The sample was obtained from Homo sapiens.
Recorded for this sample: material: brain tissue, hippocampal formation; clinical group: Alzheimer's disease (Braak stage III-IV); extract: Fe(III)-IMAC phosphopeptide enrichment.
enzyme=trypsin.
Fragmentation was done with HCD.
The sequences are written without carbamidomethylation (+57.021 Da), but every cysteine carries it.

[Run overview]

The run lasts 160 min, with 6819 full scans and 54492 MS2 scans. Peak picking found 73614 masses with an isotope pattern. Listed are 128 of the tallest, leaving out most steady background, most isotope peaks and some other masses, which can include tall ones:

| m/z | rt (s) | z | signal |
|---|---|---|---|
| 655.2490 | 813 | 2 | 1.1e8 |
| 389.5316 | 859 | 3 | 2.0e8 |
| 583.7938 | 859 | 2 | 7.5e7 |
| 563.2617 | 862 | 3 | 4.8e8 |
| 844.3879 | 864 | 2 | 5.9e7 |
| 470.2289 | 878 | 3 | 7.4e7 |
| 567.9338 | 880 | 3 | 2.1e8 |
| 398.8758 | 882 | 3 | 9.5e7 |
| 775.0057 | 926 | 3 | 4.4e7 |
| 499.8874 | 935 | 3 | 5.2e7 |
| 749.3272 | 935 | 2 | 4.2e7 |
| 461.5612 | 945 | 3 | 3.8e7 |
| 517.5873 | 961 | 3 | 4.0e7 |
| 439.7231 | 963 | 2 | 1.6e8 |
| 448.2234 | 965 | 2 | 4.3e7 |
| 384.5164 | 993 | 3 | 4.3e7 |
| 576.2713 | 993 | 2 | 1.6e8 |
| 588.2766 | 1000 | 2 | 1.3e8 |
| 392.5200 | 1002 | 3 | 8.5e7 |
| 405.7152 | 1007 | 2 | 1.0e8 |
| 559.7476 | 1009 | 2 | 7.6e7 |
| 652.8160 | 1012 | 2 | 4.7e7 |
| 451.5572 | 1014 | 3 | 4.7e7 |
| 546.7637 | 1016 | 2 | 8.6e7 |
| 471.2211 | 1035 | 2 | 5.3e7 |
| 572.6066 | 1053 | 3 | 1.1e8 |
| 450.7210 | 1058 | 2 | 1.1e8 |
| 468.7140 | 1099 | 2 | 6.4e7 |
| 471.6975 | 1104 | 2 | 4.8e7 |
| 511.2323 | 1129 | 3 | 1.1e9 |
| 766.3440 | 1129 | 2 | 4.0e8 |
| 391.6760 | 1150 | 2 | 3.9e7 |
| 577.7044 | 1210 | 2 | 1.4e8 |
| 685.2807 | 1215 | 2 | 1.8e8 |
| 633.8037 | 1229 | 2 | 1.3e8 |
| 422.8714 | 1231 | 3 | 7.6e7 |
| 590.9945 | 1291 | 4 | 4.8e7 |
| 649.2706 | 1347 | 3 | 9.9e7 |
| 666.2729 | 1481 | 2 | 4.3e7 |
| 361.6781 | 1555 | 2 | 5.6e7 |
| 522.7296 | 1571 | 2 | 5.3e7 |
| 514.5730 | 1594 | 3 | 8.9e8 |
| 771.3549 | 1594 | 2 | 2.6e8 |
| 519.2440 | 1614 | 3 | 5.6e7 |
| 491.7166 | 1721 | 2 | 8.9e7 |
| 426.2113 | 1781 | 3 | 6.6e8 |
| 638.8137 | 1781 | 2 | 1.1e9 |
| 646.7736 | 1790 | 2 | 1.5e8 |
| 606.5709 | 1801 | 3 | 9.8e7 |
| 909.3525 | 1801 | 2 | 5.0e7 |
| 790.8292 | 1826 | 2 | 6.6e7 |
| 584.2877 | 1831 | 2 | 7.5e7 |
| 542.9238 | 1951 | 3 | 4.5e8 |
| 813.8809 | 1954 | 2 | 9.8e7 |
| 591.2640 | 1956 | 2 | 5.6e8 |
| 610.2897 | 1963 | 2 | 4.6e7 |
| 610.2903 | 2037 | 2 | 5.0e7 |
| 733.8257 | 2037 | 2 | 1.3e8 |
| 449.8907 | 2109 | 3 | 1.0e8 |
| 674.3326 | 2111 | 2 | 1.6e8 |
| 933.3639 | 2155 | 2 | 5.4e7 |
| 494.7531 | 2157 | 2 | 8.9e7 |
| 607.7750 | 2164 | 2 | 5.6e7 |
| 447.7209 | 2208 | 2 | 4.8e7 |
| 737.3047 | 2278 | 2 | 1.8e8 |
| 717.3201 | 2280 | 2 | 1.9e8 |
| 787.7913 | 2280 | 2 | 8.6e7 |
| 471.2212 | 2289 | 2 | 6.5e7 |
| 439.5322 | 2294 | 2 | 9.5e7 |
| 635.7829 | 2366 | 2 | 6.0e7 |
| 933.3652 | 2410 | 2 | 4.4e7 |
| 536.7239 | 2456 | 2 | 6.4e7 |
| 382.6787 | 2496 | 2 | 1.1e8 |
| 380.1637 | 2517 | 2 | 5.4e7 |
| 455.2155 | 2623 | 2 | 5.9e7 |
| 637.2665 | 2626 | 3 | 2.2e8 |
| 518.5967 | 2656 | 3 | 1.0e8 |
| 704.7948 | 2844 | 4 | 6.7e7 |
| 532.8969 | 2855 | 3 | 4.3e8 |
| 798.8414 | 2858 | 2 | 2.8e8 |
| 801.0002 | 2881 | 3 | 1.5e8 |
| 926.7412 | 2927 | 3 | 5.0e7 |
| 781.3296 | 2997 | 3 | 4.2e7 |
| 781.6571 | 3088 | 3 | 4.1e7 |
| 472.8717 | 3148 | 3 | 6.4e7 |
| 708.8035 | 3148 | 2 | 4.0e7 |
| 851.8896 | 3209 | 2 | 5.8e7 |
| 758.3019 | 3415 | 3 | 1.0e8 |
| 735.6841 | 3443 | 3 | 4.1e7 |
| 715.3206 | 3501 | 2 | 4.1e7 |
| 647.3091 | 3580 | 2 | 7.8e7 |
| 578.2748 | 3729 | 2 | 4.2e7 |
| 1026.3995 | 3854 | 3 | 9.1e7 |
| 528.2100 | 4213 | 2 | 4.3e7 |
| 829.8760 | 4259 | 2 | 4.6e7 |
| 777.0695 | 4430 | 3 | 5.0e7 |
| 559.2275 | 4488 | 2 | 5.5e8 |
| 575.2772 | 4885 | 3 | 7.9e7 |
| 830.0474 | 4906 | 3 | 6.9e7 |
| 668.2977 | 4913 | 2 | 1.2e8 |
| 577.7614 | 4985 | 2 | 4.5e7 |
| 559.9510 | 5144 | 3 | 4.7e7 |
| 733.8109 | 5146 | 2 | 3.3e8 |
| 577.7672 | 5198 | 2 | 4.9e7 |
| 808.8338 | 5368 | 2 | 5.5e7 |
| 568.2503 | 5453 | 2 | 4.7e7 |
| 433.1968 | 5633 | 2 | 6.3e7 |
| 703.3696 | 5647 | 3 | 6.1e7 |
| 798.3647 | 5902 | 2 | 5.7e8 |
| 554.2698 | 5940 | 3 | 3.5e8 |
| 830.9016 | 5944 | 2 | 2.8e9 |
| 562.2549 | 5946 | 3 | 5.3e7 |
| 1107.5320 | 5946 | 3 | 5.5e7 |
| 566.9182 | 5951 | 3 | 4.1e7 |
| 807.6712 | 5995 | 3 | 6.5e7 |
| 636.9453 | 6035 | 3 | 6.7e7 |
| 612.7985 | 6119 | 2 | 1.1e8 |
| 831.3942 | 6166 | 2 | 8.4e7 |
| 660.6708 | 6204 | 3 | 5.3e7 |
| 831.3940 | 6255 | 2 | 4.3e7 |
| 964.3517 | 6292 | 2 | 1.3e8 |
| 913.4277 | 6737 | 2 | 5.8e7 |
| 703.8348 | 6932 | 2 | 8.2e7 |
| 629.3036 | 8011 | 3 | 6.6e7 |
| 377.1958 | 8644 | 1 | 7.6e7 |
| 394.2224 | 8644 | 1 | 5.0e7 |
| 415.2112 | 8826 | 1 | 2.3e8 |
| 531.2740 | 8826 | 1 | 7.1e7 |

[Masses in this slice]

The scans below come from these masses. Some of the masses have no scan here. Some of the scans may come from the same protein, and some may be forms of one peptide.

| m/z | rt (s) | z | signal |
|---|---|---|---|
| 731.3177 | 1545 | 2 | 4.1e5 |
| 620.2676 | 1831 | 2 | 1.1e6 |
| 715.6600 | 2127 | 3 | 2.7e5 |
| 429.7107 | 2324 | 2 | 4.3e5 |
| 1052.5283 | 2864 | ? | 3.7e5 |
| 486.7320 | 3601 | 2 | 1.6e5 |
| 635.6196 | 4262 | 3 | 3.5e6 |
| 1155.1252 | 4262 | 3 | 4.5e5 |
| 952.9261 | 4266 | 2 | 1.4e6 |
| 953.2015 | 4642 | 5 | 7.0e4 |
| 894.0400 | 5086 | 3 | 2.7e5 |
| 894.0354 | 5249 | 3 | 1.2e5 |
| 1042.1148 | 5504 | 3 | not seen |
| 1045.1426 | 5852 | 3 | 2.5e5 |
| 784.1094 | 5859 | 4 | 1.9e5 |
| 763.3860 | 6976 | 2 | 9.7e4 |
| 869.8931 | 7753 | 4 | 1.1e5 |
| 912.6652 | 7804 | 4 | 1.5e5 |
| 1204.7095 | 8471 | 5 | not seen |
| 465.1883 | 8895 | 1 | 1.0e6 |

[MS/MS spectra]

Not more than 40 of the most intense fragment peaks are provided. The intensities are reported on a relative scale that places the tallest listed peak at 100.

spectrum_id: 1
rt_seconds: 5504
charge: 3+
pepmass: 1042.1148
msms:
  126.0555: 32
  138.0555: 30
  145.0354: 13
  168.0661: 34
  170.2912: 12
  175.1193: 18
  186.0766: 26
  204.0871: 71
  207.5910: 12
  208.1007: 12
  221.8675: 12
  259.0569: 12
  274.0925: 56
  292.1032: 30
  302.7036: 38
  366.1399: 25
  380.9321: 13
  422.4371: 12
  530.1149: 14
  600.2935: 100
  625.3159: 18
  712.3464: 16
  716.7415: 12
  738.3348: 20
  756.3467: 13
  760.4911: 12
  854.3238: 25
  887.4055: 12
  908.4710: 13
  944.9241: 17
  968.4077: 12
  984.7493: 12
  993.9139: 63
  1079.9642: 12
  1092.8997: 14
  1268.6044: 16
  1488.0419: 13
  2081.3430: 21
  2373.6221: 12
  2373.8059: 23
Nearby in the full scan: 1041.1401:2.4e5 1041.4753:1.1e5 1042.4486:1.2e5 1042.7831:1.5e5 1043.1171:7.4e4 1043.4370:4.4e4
Sequence: CHTLLSPVTEESGEEGTNSEISS[Phospho]PPACR [0.45]; CHTLLSPVTEESGEEGTNSEIS[Phospho]SPPACR [0.15]
These differ only in where the modification sits.
From: Nesprin-1 (SYNE1, Q8NF91), if the peptide is right
Ions assigned for the leading candidate: y1 (175.12) | y5 (600.29) | b5 (625.32) | b6 (712.35) | y7-H3PO4 (756.35) | y7 (854.32) | b8 (908.47)

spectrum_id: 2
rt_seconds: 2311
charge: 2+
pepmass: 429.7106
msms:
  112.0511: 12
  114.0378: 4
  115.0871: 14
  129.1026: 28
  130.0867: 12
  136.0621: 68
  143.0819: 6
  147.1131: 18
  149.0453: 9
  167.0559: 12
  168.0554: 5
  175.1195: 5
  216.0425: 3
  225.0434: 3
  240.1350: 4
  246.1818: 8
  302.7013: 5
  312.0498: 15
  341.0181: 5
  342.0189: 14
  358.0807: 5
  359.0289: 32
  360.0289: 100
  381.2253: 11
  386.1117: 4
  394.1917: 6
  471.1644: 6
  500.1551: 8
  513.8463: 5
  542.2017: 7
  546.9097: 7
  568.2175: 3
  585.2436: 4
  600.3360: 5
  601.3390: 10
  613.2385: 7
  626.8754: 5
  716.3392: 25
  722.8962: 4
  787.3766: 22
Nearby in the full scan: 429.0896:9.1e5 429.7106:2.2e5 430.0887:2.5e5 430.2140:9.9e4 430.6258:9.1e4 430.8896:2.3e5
Sequence: AAY[Phospho]NLVK [0.99]
From: ATP-dependent 6-phosphofructokinase, muscle type (PFKM, P08237)
Ions assigned: a2 (115.09) | y1-H2O (129.10) | y1-NH3 (130.09) | b2 (143.08) | y1 (147.11) | imm(Y(ph)) (216.04) | y2 (246.18) | b3 (386.11) | y6++ (394.19) | internal-Y[Phospho]NL (471.16) | b4 (500.16) | internal-AY[Phospho]NL (542.20) | a5 (585.24) | b5 (613.24) | y5 (716.34) | y6 (787.38)

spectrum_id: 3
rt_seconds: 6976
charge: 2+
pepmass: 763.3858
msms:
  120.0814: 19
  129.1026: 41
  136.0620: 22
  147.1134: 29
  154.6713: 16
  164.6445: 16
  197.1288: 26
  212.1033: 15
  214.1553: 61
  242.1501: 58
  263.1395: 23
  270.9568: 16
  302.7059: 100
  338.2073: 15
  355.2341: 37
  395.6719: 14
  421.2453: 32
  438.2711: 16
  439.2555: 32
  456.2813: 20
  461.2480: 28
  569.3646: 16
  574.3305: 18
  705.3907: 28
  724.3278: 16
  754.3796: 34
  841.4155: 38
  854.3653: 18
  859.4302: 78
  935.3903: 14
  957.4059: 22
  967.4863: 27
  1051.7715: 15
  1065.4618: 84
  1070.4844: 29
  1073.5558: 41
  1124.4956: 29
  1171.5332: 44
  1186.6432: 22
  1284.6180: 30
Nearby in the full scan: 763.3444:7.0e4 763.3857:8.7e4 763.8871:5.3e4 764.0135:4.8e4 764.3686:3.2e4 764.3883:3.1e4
Sequence: QLLTLSS[Phospho]ELSQAR [0.60]; QLLTLS[Phospho]SELSQAR [0.35]
These differ only in where the modification sits.
From: Ezrin (EZR, P15311)
Ions assigned for the leading candidate: a2 (214.16) | b2 (242.15) | b3-NH3 (338.21) | b3 (355.23) | b4-H2O (438.27) | b4-NH3 (439.26) | b4 (456.28) | y4 (461.25) | b5 (569.36) | y5 (574.33) | parent-H2O++ (754.38) | y8-H3PO4 (859.43) | y8 (957.41) | y9 (1070.48) | y10-H3PO4 (1073.56) | y10 (1171.53) | y11-H3PO4 (1186.64) | y11 (1284.62)

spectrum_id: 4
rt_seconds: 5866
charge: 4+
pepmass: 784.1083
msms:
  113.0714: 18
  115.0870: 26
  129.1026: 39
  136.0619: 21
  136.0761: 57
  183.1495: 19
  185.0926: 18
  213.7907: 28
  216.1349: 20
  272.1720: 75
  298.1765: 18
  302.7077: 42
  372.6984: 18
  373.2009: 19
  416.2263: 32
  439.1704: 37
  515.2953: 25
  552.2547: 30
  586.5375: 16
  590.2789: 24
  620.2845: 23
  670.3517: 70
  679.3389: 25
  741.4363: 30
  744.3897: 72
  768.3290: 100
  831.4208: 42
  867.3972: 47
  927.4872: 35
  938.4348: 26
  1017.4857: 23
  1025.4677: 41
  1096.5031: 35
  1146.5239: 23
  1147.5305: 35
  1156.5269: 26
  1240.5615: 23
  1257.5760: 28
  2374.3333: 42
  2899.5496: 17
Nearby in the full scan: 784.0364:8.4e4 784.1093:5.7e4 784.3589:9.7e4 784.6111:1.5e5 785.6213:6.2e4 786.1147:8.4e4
Sequence: ASESSKPWPDATYGTGSASRASAVSELS[Phospho]PR picked at isotope +1 [0.90]
From: Thyroid hormone receptor-associated protein 3 (THRAP3, Q9Y2W1)
Ions assigned: imm(Y) (136.08) | internal-SK (216.13) | y2 (272.17) | y3 (439.17) | y4 (552.25) | b6 (590.28) | b12-H2O++ (620.28) | y6-H3PO4 (670.35) | y6 (768.33) | y7 (867.40) | y9-H3PO4 (927.49) | y8 (938.43) | y9 (1025.47) | y10 (1096.50) | b11 (1156.53) | b12 (1257.58)

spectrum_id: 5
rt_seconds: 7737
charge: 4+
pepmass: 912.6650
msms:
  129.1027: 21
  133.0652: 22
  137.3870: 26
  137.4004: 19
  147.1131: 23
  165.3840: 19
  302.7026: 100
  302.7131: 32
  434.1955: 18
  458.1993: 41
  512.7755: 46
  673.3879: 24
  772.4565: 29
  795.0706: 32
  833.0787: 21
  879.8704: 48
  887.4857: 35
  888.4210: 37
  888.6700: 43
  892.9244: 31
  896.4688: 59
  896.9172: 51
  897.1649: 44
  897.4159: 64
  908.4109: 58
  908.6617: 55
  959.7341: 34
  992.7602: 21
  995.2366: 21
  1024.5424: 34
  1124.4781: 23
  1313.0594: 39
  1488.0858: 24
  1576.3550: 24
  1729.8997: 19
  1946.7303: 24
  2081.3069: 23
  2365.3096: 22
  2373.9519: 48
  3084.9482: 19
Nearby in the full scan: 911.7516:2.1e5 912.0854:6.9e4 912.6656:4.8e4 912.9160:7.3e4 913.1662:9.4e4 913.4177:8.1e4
Sequence: RGEDAGM[Oxidation]SSEDDGLPRS[Phospho]PPEMSLLHDVGPGTTIK [0.35]; RGEDAGM[Oxidation]S[Phospho]SEDDGLPRSPPEMSLLHDVGPGTTIK [0.15]; RGEDAGM[Oxidation]SS[Phospho]EDDGLPRSPPEMSLLHDVGPGTTIK [0.10]
These differ only in where the modification sits.
From: CRACD-like protein (CRACDL, Q6NV74), if the peptide is right
Ions assigned for the leading candidate: y1-H2O (129.10) | y1 (147.11) | b4 (458.20) | y10++ (512.78) | y7 (673.39) | y8 (772.46) | y23+++ (833.08) | b17-H3PO4++ (879.87) | y9 (887.49) | y17++ (896.47) | parent-NH3++++ (908.41) | parent-NH3++++ isotope (908.66) | y10 (1024.54)

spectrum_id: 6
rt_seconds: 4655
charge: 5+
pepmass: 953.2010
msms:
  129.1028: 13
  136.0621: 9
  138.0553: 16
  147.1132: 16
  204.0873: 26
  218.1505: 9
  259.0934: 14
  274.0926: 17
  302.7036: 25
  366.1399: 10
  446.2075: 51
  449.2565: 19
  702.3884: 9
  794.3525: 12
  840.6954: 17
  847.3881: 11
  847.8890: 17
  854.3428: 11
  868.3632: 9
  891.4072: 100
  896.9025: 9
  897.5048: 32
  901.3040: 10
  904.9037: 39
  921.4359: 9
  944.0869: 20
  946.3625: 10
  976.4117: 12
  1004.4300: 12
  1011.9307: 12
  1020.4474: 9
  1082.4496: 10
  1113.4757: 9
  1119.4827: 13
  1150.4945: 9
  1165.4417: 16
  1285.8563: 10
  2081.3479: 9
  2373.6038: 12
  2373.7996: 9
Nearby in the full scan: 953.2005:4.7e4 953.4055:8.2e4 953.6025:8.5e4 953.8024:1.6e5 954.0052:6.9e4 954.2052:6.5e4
Sequence: unknown

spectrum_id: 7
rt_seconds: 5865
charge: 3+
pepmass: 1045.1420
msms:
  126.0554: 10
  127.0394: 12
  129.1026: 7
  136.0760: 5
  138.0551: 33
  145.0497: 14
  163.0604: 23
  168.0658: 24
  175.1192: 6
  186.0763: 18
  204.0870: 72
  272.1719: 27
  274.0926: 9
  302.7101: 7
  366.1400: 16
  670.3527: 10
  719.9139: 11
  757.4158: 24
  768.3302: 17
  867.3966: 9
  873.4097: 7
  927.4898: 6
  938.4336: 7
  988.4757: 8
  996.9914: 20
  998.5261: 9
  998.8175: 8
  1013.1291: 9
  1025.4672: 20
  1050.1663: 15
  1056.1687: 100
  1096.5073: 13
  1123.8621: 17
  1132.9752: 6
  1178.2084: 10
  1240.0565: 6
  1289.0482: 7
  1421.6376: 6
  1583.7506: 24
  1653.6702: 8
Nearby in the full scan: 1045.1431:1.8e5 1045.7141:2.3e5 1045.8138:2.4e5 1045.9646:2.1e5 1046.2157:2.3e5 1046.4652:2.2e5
Sequence: ASESSKPWPDATYGTGSASRASAVSELS[Phospho]PR picked at isotope +1 [0.80]; ASESSKPWPDATYGTGSASRASAVS[Phospho]ELSPR picked at isotope +1 [0.05]
These differ only in where the modification sits.
From: Thyroid hormone receptor-associated protein 3 (THRAP3, Q9Y2W1)
Ions assigned for the leading candidate: imm(Y) (136.08) | y1 (175.12) | y2 (272.17) | y6-H3PO4 (670.35) | y6 (768.33) | y7 (867.40) | b8 (873.41) | y9-H3PO4 (927.49) | y8 (938.43) | y10-H3PO4 (998.53) | y9 (1025.47) | y10 (1096.51)

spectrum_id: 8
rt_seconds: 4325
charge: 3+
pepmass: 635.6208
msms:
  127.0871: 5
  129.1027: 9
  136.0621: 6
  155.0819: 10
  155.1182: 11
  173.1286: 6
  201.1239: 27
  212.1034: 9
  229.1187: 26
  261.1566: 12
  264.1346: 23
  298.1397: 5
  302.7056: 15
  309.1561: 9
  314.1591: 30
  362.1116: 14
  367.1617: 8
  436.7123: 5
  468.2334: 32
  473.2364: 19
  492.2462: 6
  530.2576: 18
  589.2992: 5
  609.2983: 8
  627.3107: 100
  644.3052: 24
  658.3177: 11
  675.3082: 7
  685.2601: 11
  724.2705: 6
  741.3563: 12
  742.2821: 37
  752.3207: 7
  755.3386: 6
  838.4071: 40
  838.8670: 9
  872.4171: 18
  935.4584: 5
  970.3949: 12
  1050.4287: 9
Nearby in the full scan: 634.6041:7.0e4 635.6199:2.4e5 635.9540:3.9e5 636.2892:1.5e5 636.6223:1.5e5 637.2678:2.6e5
Sequence: VEPPS[Phospho]PPEGPPNPGPDGGK [0.99]
From: CRACD-like protein (CRACDL, Q6NV74)
Ions assigned: internal-GP-CO (127.09) | y1-H2O (129.10) | internal-GP (155.08) | a2 (201.12) | internal-PN (212.10) | b2 (229.12) | y3 (261.16) | internal-PPN (309.16) | y7++ (314.16) | internal-PPS[Phospho] (362.11) | internal-PGPD (367.16) | y10++ (468.23) | y5 (473.24) | b5-H3PO4 (492.25) | y6 (530.26) | b6-H3PO4 (589.30) | y7-H2O (609.30) | y7 (627.31) | y14++ (658.32) | internal-PPS[Phospho]PPE (685.26) | y8 (741.36) | y9 (838.41) | y17++ (838.87) | b9-H3PO4 (872.42) | y10 (935.46) | b9 (970.39)

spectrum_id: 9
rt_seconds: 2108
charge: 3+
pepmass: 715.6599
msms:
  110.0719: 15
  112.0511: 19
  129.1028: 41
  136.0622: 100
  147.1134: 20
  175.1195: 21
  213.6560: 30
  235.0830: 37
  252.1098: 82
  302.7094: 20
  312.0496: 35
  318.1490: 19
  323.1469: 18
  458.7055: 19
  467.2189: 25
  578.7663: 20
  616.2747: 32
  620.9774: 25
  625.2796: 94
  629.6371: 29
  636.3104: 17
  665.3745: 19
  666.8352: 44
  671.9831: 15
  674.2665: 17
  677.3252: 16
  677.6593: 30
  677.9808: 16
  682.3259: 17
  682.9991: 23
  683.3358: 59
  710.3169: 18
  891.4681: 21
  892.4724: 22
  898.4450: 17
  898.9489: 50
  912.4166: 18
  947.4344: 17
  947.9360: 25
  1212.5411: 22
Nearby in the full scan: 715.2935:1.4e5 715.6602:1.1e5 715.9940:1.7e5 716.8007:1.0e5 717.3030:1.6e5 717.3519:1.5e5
Sequence: NHAGGQRPDPGS[Phospho]PEGPAPPAR [0.90]
From: GTP-binding protein REM 2 (REM2, Q8IYK8)
Ions assigned: imm(H) (110.07) | y1 (175.12) | b2-NH3 (235.08) | b2 (252.11) | b3 (323.15) | b9-NH3++ (458.71) | b9++ (467.22) | b12-H3PO4++ (578.77) | y7 (665.37) | parent-H3PO4+++ (683.00) | y9 (891.47) | y9 isotope (892.47) | y19-H3PO4++ (898.45) | y19++ (947.43) | y19++ isotope (947.94) | y12 (1212.54)

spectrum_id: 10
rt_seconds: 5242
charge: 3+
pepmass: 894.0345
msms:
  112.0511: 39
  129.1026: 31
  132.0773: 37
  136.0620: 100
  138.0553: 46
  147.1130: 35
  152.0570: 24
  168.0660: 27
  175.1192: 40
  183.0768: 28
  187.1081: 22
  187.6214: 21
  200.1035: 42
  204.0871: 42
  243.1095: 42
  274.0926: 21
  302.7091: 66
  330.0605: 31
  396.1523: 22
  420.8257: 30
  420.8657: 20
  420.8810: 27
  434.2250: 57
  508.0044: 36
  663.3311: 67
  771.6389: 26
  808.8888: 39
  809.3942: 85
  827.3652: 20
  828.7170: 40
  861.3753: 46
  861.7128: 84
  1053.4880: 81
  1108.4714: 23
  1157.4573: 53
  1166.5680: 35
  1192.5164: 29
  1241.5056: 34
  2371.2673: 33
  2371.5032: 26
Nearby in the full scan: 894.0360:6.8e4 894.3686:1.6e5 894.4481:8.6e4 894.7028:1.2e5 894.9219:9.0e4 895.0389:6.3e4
Sequence: NQSEEQSEAS[Phospho]SEQLDQFTQSAEK [0.25]; NQSEEQSEASS[Phospho]EQLDQFTQSAEK [0.25]; NQSEEQS[Phospho]EASSEQLDQFTQSAEK [0.20]; NQS[Phospho]EEQSEASSEQLDQFTQSAEK [0.20]
These differ only in where the modification sits.
From: Soluble lamin-associated protein of 75 kDa (FAM169A, Q9Y6X4)
Ions assigned for the leading candidate: y1-H2O (129.10) | y1 (147.11) | b2 (243.11) | y4 (434.23) | y6 (663.33) | parent-H3PO4+++ (861.38) | parent-H3PO4+++ isotope (861.71) | y9 (1053.49) | y10 (1166.57)

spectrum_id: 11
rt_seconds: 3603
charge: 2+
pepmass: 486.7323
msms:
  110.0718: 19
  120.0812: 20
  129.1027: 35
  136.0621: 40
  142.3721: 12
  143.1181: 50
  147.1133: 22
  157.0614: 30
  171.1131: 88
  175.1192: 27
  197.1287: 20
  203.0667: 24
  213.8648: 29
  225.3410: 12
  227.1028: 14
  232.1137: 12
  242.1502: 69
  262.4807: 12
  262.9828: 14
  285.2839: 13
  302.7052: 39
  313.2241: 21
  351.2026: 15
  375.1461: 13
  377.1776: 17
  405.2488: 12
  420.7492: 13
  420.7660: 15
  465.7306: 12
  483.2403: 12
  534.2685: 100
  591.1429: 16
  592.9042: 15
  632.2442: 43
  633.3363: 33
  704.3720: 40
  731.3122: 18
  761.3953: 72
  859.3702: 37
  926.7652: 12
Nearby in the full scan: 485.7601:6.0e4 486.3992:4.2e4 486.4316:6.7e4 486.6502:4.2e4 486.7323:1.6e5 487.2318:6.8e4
Sequence: LGAVGGS[Phospho]GFK [0.99]
From: Elongator complex protein 1 (ELP1, O95163)
Ions assigned: imm(F) (120.08) | y1-H2O (129.10) | a2 (143.12) | y1 (147.11) | b2 (171.11) | b3 (242.15) | y3 (351.20) | y6-H3PO4 (534.27) | y6 (632.24) | y7-H3PO4 (633.34) | y8-H3PO4 (704.37) | y7 (731.31) | y9-H3PO4 (761.40) | y9 (859.37)

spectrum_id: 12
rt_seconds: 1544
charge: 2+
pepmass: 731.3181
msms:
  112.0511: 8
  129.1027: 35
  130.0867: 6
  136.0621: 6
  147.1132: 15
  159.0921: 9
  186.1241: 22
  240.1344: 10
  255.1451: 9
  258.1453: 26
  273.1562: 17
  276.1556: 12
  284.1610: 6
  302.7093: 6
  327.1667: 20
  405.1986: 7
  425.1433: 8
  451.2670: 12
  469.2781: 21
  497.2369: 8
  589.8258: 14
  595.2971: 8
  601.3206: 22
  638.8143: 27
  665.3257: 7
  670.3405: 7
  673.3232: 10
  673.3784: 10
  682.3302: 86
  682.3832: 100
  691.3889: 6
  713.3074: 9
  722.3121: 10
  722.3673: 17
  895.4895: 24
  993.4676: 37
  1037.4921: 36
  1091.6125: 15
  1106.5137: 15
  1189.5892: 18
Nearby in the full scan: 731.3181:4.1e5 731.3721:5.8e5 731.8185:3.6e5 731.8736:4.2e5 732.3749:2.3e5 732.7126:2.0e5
Sequence: KES[Phospho]PSSTGSSTWK [0.90]
From: CRACD-like protein (CRACDL, Q6NV74)
Ions assigned: y1-H2O (129.10) | y1-NH3 (130.09) | y1 (147.11) | imm(W) (159.09) | b2-H2O (240.13) | b2 (258.15) | b3-H3PO4 (327.17) | b3 (425.14) | y6 (665.33) | parent-H3PO4++ (682.33) | parent-H2O++ (722.31) | y10 (1037.49) | y11-H3PO4 (1106.51)

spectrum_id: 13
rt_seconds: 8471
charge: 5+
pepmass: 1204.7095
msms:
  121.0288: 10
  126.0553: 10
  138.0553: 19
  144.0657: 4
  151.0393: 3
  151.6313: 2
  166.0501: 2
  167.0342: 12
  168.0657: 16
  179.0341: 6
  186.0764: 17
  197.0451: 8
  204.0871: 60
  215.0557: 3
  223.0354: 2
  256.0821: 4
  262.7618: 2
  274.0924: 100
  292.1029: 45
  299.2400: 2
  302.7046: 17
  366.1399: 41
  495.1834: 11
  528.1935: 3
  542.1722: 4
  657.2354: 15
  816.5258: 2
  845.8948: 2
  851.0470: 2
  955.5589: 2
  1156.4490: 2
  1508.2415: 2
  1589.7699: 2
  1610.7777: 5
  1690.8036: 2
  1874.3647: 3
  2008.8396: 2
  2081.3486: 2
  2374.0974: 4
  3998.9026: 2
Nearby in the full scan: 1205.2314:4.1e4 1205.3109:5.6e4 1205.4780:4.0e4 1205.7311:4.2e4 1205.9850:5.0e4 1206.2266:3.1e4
Sequence: none found

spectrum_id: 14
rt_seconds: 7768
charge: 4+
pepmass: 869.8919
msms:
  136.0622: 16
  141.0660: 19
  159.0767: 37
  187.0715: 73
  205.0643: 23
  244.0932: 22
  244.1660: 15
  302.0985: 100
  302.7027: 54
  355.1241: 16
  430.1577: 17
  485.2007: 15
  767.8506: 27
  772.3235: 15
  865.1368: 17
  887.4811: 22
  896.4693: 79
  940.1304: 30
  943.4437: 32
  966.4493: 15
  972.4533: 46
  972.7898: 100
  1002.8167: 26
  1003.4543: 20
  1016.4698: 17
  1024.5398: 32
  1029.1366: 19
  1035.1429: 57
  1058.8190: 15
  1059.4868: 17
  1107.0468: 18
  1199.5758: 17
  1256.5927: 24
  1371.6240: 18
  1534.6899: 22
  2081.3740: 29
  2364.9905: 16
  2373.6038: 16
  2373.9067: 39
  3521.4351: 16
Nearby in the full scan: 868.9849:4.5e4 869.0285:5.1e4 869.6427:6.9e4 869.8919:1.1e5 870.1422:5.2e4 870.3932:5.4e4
Sequence: GEDAGMSSEDDGLPRS[Phospho]PPEMSLLHDVGPGTTIK picked at isotope +1 [0.55]; GEDAGMSS[Phospho]EDDGLPRSPPEMSLLHDVGPGTTIK picked at isotope +1 [0.15]; GEDAGMS[Phospho]SEDDGLPRSPPEMSLLHDVGPGTTIK picked at isotope +1 [0.15]
These differ only in where the modification sits.
From: CRACD-like protein (CRACDL, Q6NV74)
Ions assigned for the leading candidate: a2 (159.08) | b2 (187.07) | internal-DAG (244.09) | b3 (302.10) | b4-H2O (355.12) | b5 (430.16) | parent-H2O++++ (865.14) | y9 (887.48) | y17++ (896.47) | y26+++ (943.44) | y27+++ (972.45) | y27+++ isotope (972.79) | y10 (1024.54) | y29+++ (1035.14) | y30+++ (1058.82)

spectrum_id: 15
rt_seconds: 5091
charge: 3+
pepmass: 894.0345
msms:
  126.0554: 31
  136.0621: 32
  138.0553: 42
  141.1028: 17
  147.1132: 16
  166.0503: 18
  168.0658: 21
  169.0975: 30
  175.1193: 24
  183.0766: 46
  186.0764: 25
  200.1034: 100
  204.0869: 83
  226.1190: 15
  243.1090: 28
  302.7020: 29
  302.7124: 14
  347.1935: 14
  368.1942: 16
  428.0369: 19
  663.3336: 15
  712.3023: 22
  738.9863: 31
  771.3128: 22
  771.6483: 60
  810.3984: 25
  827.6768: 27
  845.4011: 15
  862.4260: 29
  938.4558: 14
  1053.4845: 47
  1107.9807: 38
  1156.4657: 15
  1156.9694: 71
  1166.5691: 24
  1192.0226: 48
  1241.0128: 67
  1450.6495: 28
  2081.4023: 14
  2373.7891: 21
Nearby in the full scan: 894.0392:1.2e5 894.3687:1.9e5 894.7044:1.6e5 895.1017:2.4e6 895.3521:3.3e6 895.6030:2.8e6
Sequence: NQSEEQSEAS[Phospho]SEQLDQFTQSAEK [0.25]; NQSEEQS[Phospho]EASSEQLDQFTQSAEK [0.20]; NQS[Phospho]EEQSEASSEQLDQFTQSAEK [0.20]; NQSEEQSEASS[Phospho]EQLDQFTQSAEK [0.20]
These differ only in where the modification sits.
From: Soluble lamin-associated protein of 75 kDa (FAM169A, Q9Y6X4)
Ions assigned for the leading candidate: y1 (147.11) | b2 (243.11) | y3 (347.19) | y6 (663.33) | y7 (810.40) | y8 (938.46) | y9 (1053.48) | y10 (1166.57)

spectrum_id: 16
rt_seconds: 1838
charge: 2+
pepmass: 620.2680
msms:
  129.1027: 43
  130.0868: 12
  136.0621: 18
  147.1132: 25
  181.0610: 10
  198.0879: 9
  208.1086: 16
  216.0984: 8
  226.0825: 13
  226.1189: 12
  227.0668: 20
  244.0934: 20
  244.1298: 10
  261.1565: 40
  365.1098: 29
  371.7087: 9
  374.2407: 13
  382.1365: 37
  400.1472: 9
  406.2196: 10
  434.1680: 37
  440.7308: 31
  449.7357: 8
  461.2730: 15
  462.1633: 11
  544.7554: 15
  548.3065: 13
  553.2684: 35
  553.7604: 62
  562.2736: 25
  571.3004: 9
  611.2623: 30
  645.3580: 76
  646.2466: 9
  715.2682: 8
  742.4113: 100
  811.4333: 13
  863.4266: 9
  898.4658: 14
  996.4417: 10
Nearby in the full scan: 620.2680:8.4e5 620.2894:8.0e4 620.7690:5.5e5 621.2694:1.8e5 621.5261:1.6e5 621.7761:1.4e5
Sequence: QSDS[Phospho]DLIPER [0.90]
From: TBC1 domain family member 14 (TBC1D14, Q9P2M4)
Ions assigned: b2-H2O (198.09) | b2 (216.10) | y6++ (371.71) | b4-H3PO4 (400.15) | y7-H3PO4++ (406.22) | parent-H2O++ (611.26) | y6 (742.41) | y7-H3PO4 (811.43)

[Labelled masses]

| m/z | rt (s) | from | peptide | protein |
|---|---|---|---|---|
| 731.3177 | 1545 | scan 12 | KES[Phospho]PSSTGSSTWK | CRACDL |
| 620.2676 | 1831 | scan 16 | QSDS[Phospho]DLIPER | TBC1D14 |
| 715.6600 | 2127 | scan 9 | NHAGGQRPDPGS[Phospho]PEGPAPPAR | REM2 |
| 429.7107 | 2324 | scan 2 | AAY[Phospho]NLVK | PFKM |
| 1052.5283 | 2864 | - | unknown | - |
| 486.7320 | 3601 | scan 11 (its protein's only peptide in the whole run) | LGAVGGS[Phospho]GFK | ELP1 (rests on one peptide) |
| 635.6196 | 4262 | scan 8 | VEPPS[Phospho]PPEGPPNPGPDGGK | CRACDL |
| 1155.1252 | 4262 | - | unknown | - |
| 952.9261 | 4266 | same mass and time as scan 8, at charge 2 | VEPPS[Phospho]PPEGPPNPGPDGGK | CRACDL |
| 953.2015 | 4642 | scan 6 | unknown | - |
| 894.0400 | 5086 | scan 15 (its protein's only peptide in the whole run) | NQSEEQSEAS[Phospho]SEQLDQFTQSAEK (site uncertain) | FAM169A (rests on one peptide) |
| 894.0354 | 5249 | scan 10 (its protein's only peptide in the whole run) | NQSEEQSEAS[Phospho]SEQLDQFTQSAEK (site uncertain) | FAM169A (rests on one peptide) |
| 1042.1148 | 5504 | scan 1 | CHTLLSPVTEESGEEGTNSEISS[Phospho]PPACR (only a guess) | SYNE1, if the peptide is right |
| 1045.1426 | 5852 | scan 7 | ASESSKPWPDATYGTGSASRASAVSELS[Phospho]PR picked at isotope +1 (site uncertain) | THRAP3 |
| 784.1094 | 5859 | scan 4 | ASESSKPWPDATYGTGSASRASAVSELS[Phospho]PR picked at isotope +1 | THRAP3 |
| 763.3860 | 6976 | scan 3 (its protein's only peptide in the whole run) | QLLTLSS[Phospho]ELSQAR (site uncertain) | EZR (rests on one peptide) |
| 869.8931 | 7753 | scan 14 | GEDAGMSSEDDGLPRS[Phospho]PPEMSLLHDVGPGTTIK picked at isotope +1 (site uncertain) | CRACDL |
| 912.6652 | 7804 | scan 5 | RGEDAGM[Oxidation]SSEDDGLPRS[Phospho]PPEMSLLHDVGPGTTIK (only a guess) | CRACDL, if the peptide is right |
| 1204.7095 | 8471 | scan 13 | unknown | - |
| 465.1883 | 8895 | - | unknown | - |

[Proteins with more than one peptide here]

- Scans 8, 12 and 14: 3 peptides of CRACD-like protein (CRACDL, Q6NV74). These scans cover residues 43-55, 148-180 and 352-370 of its 962 residues. Scan 5 may belong here too.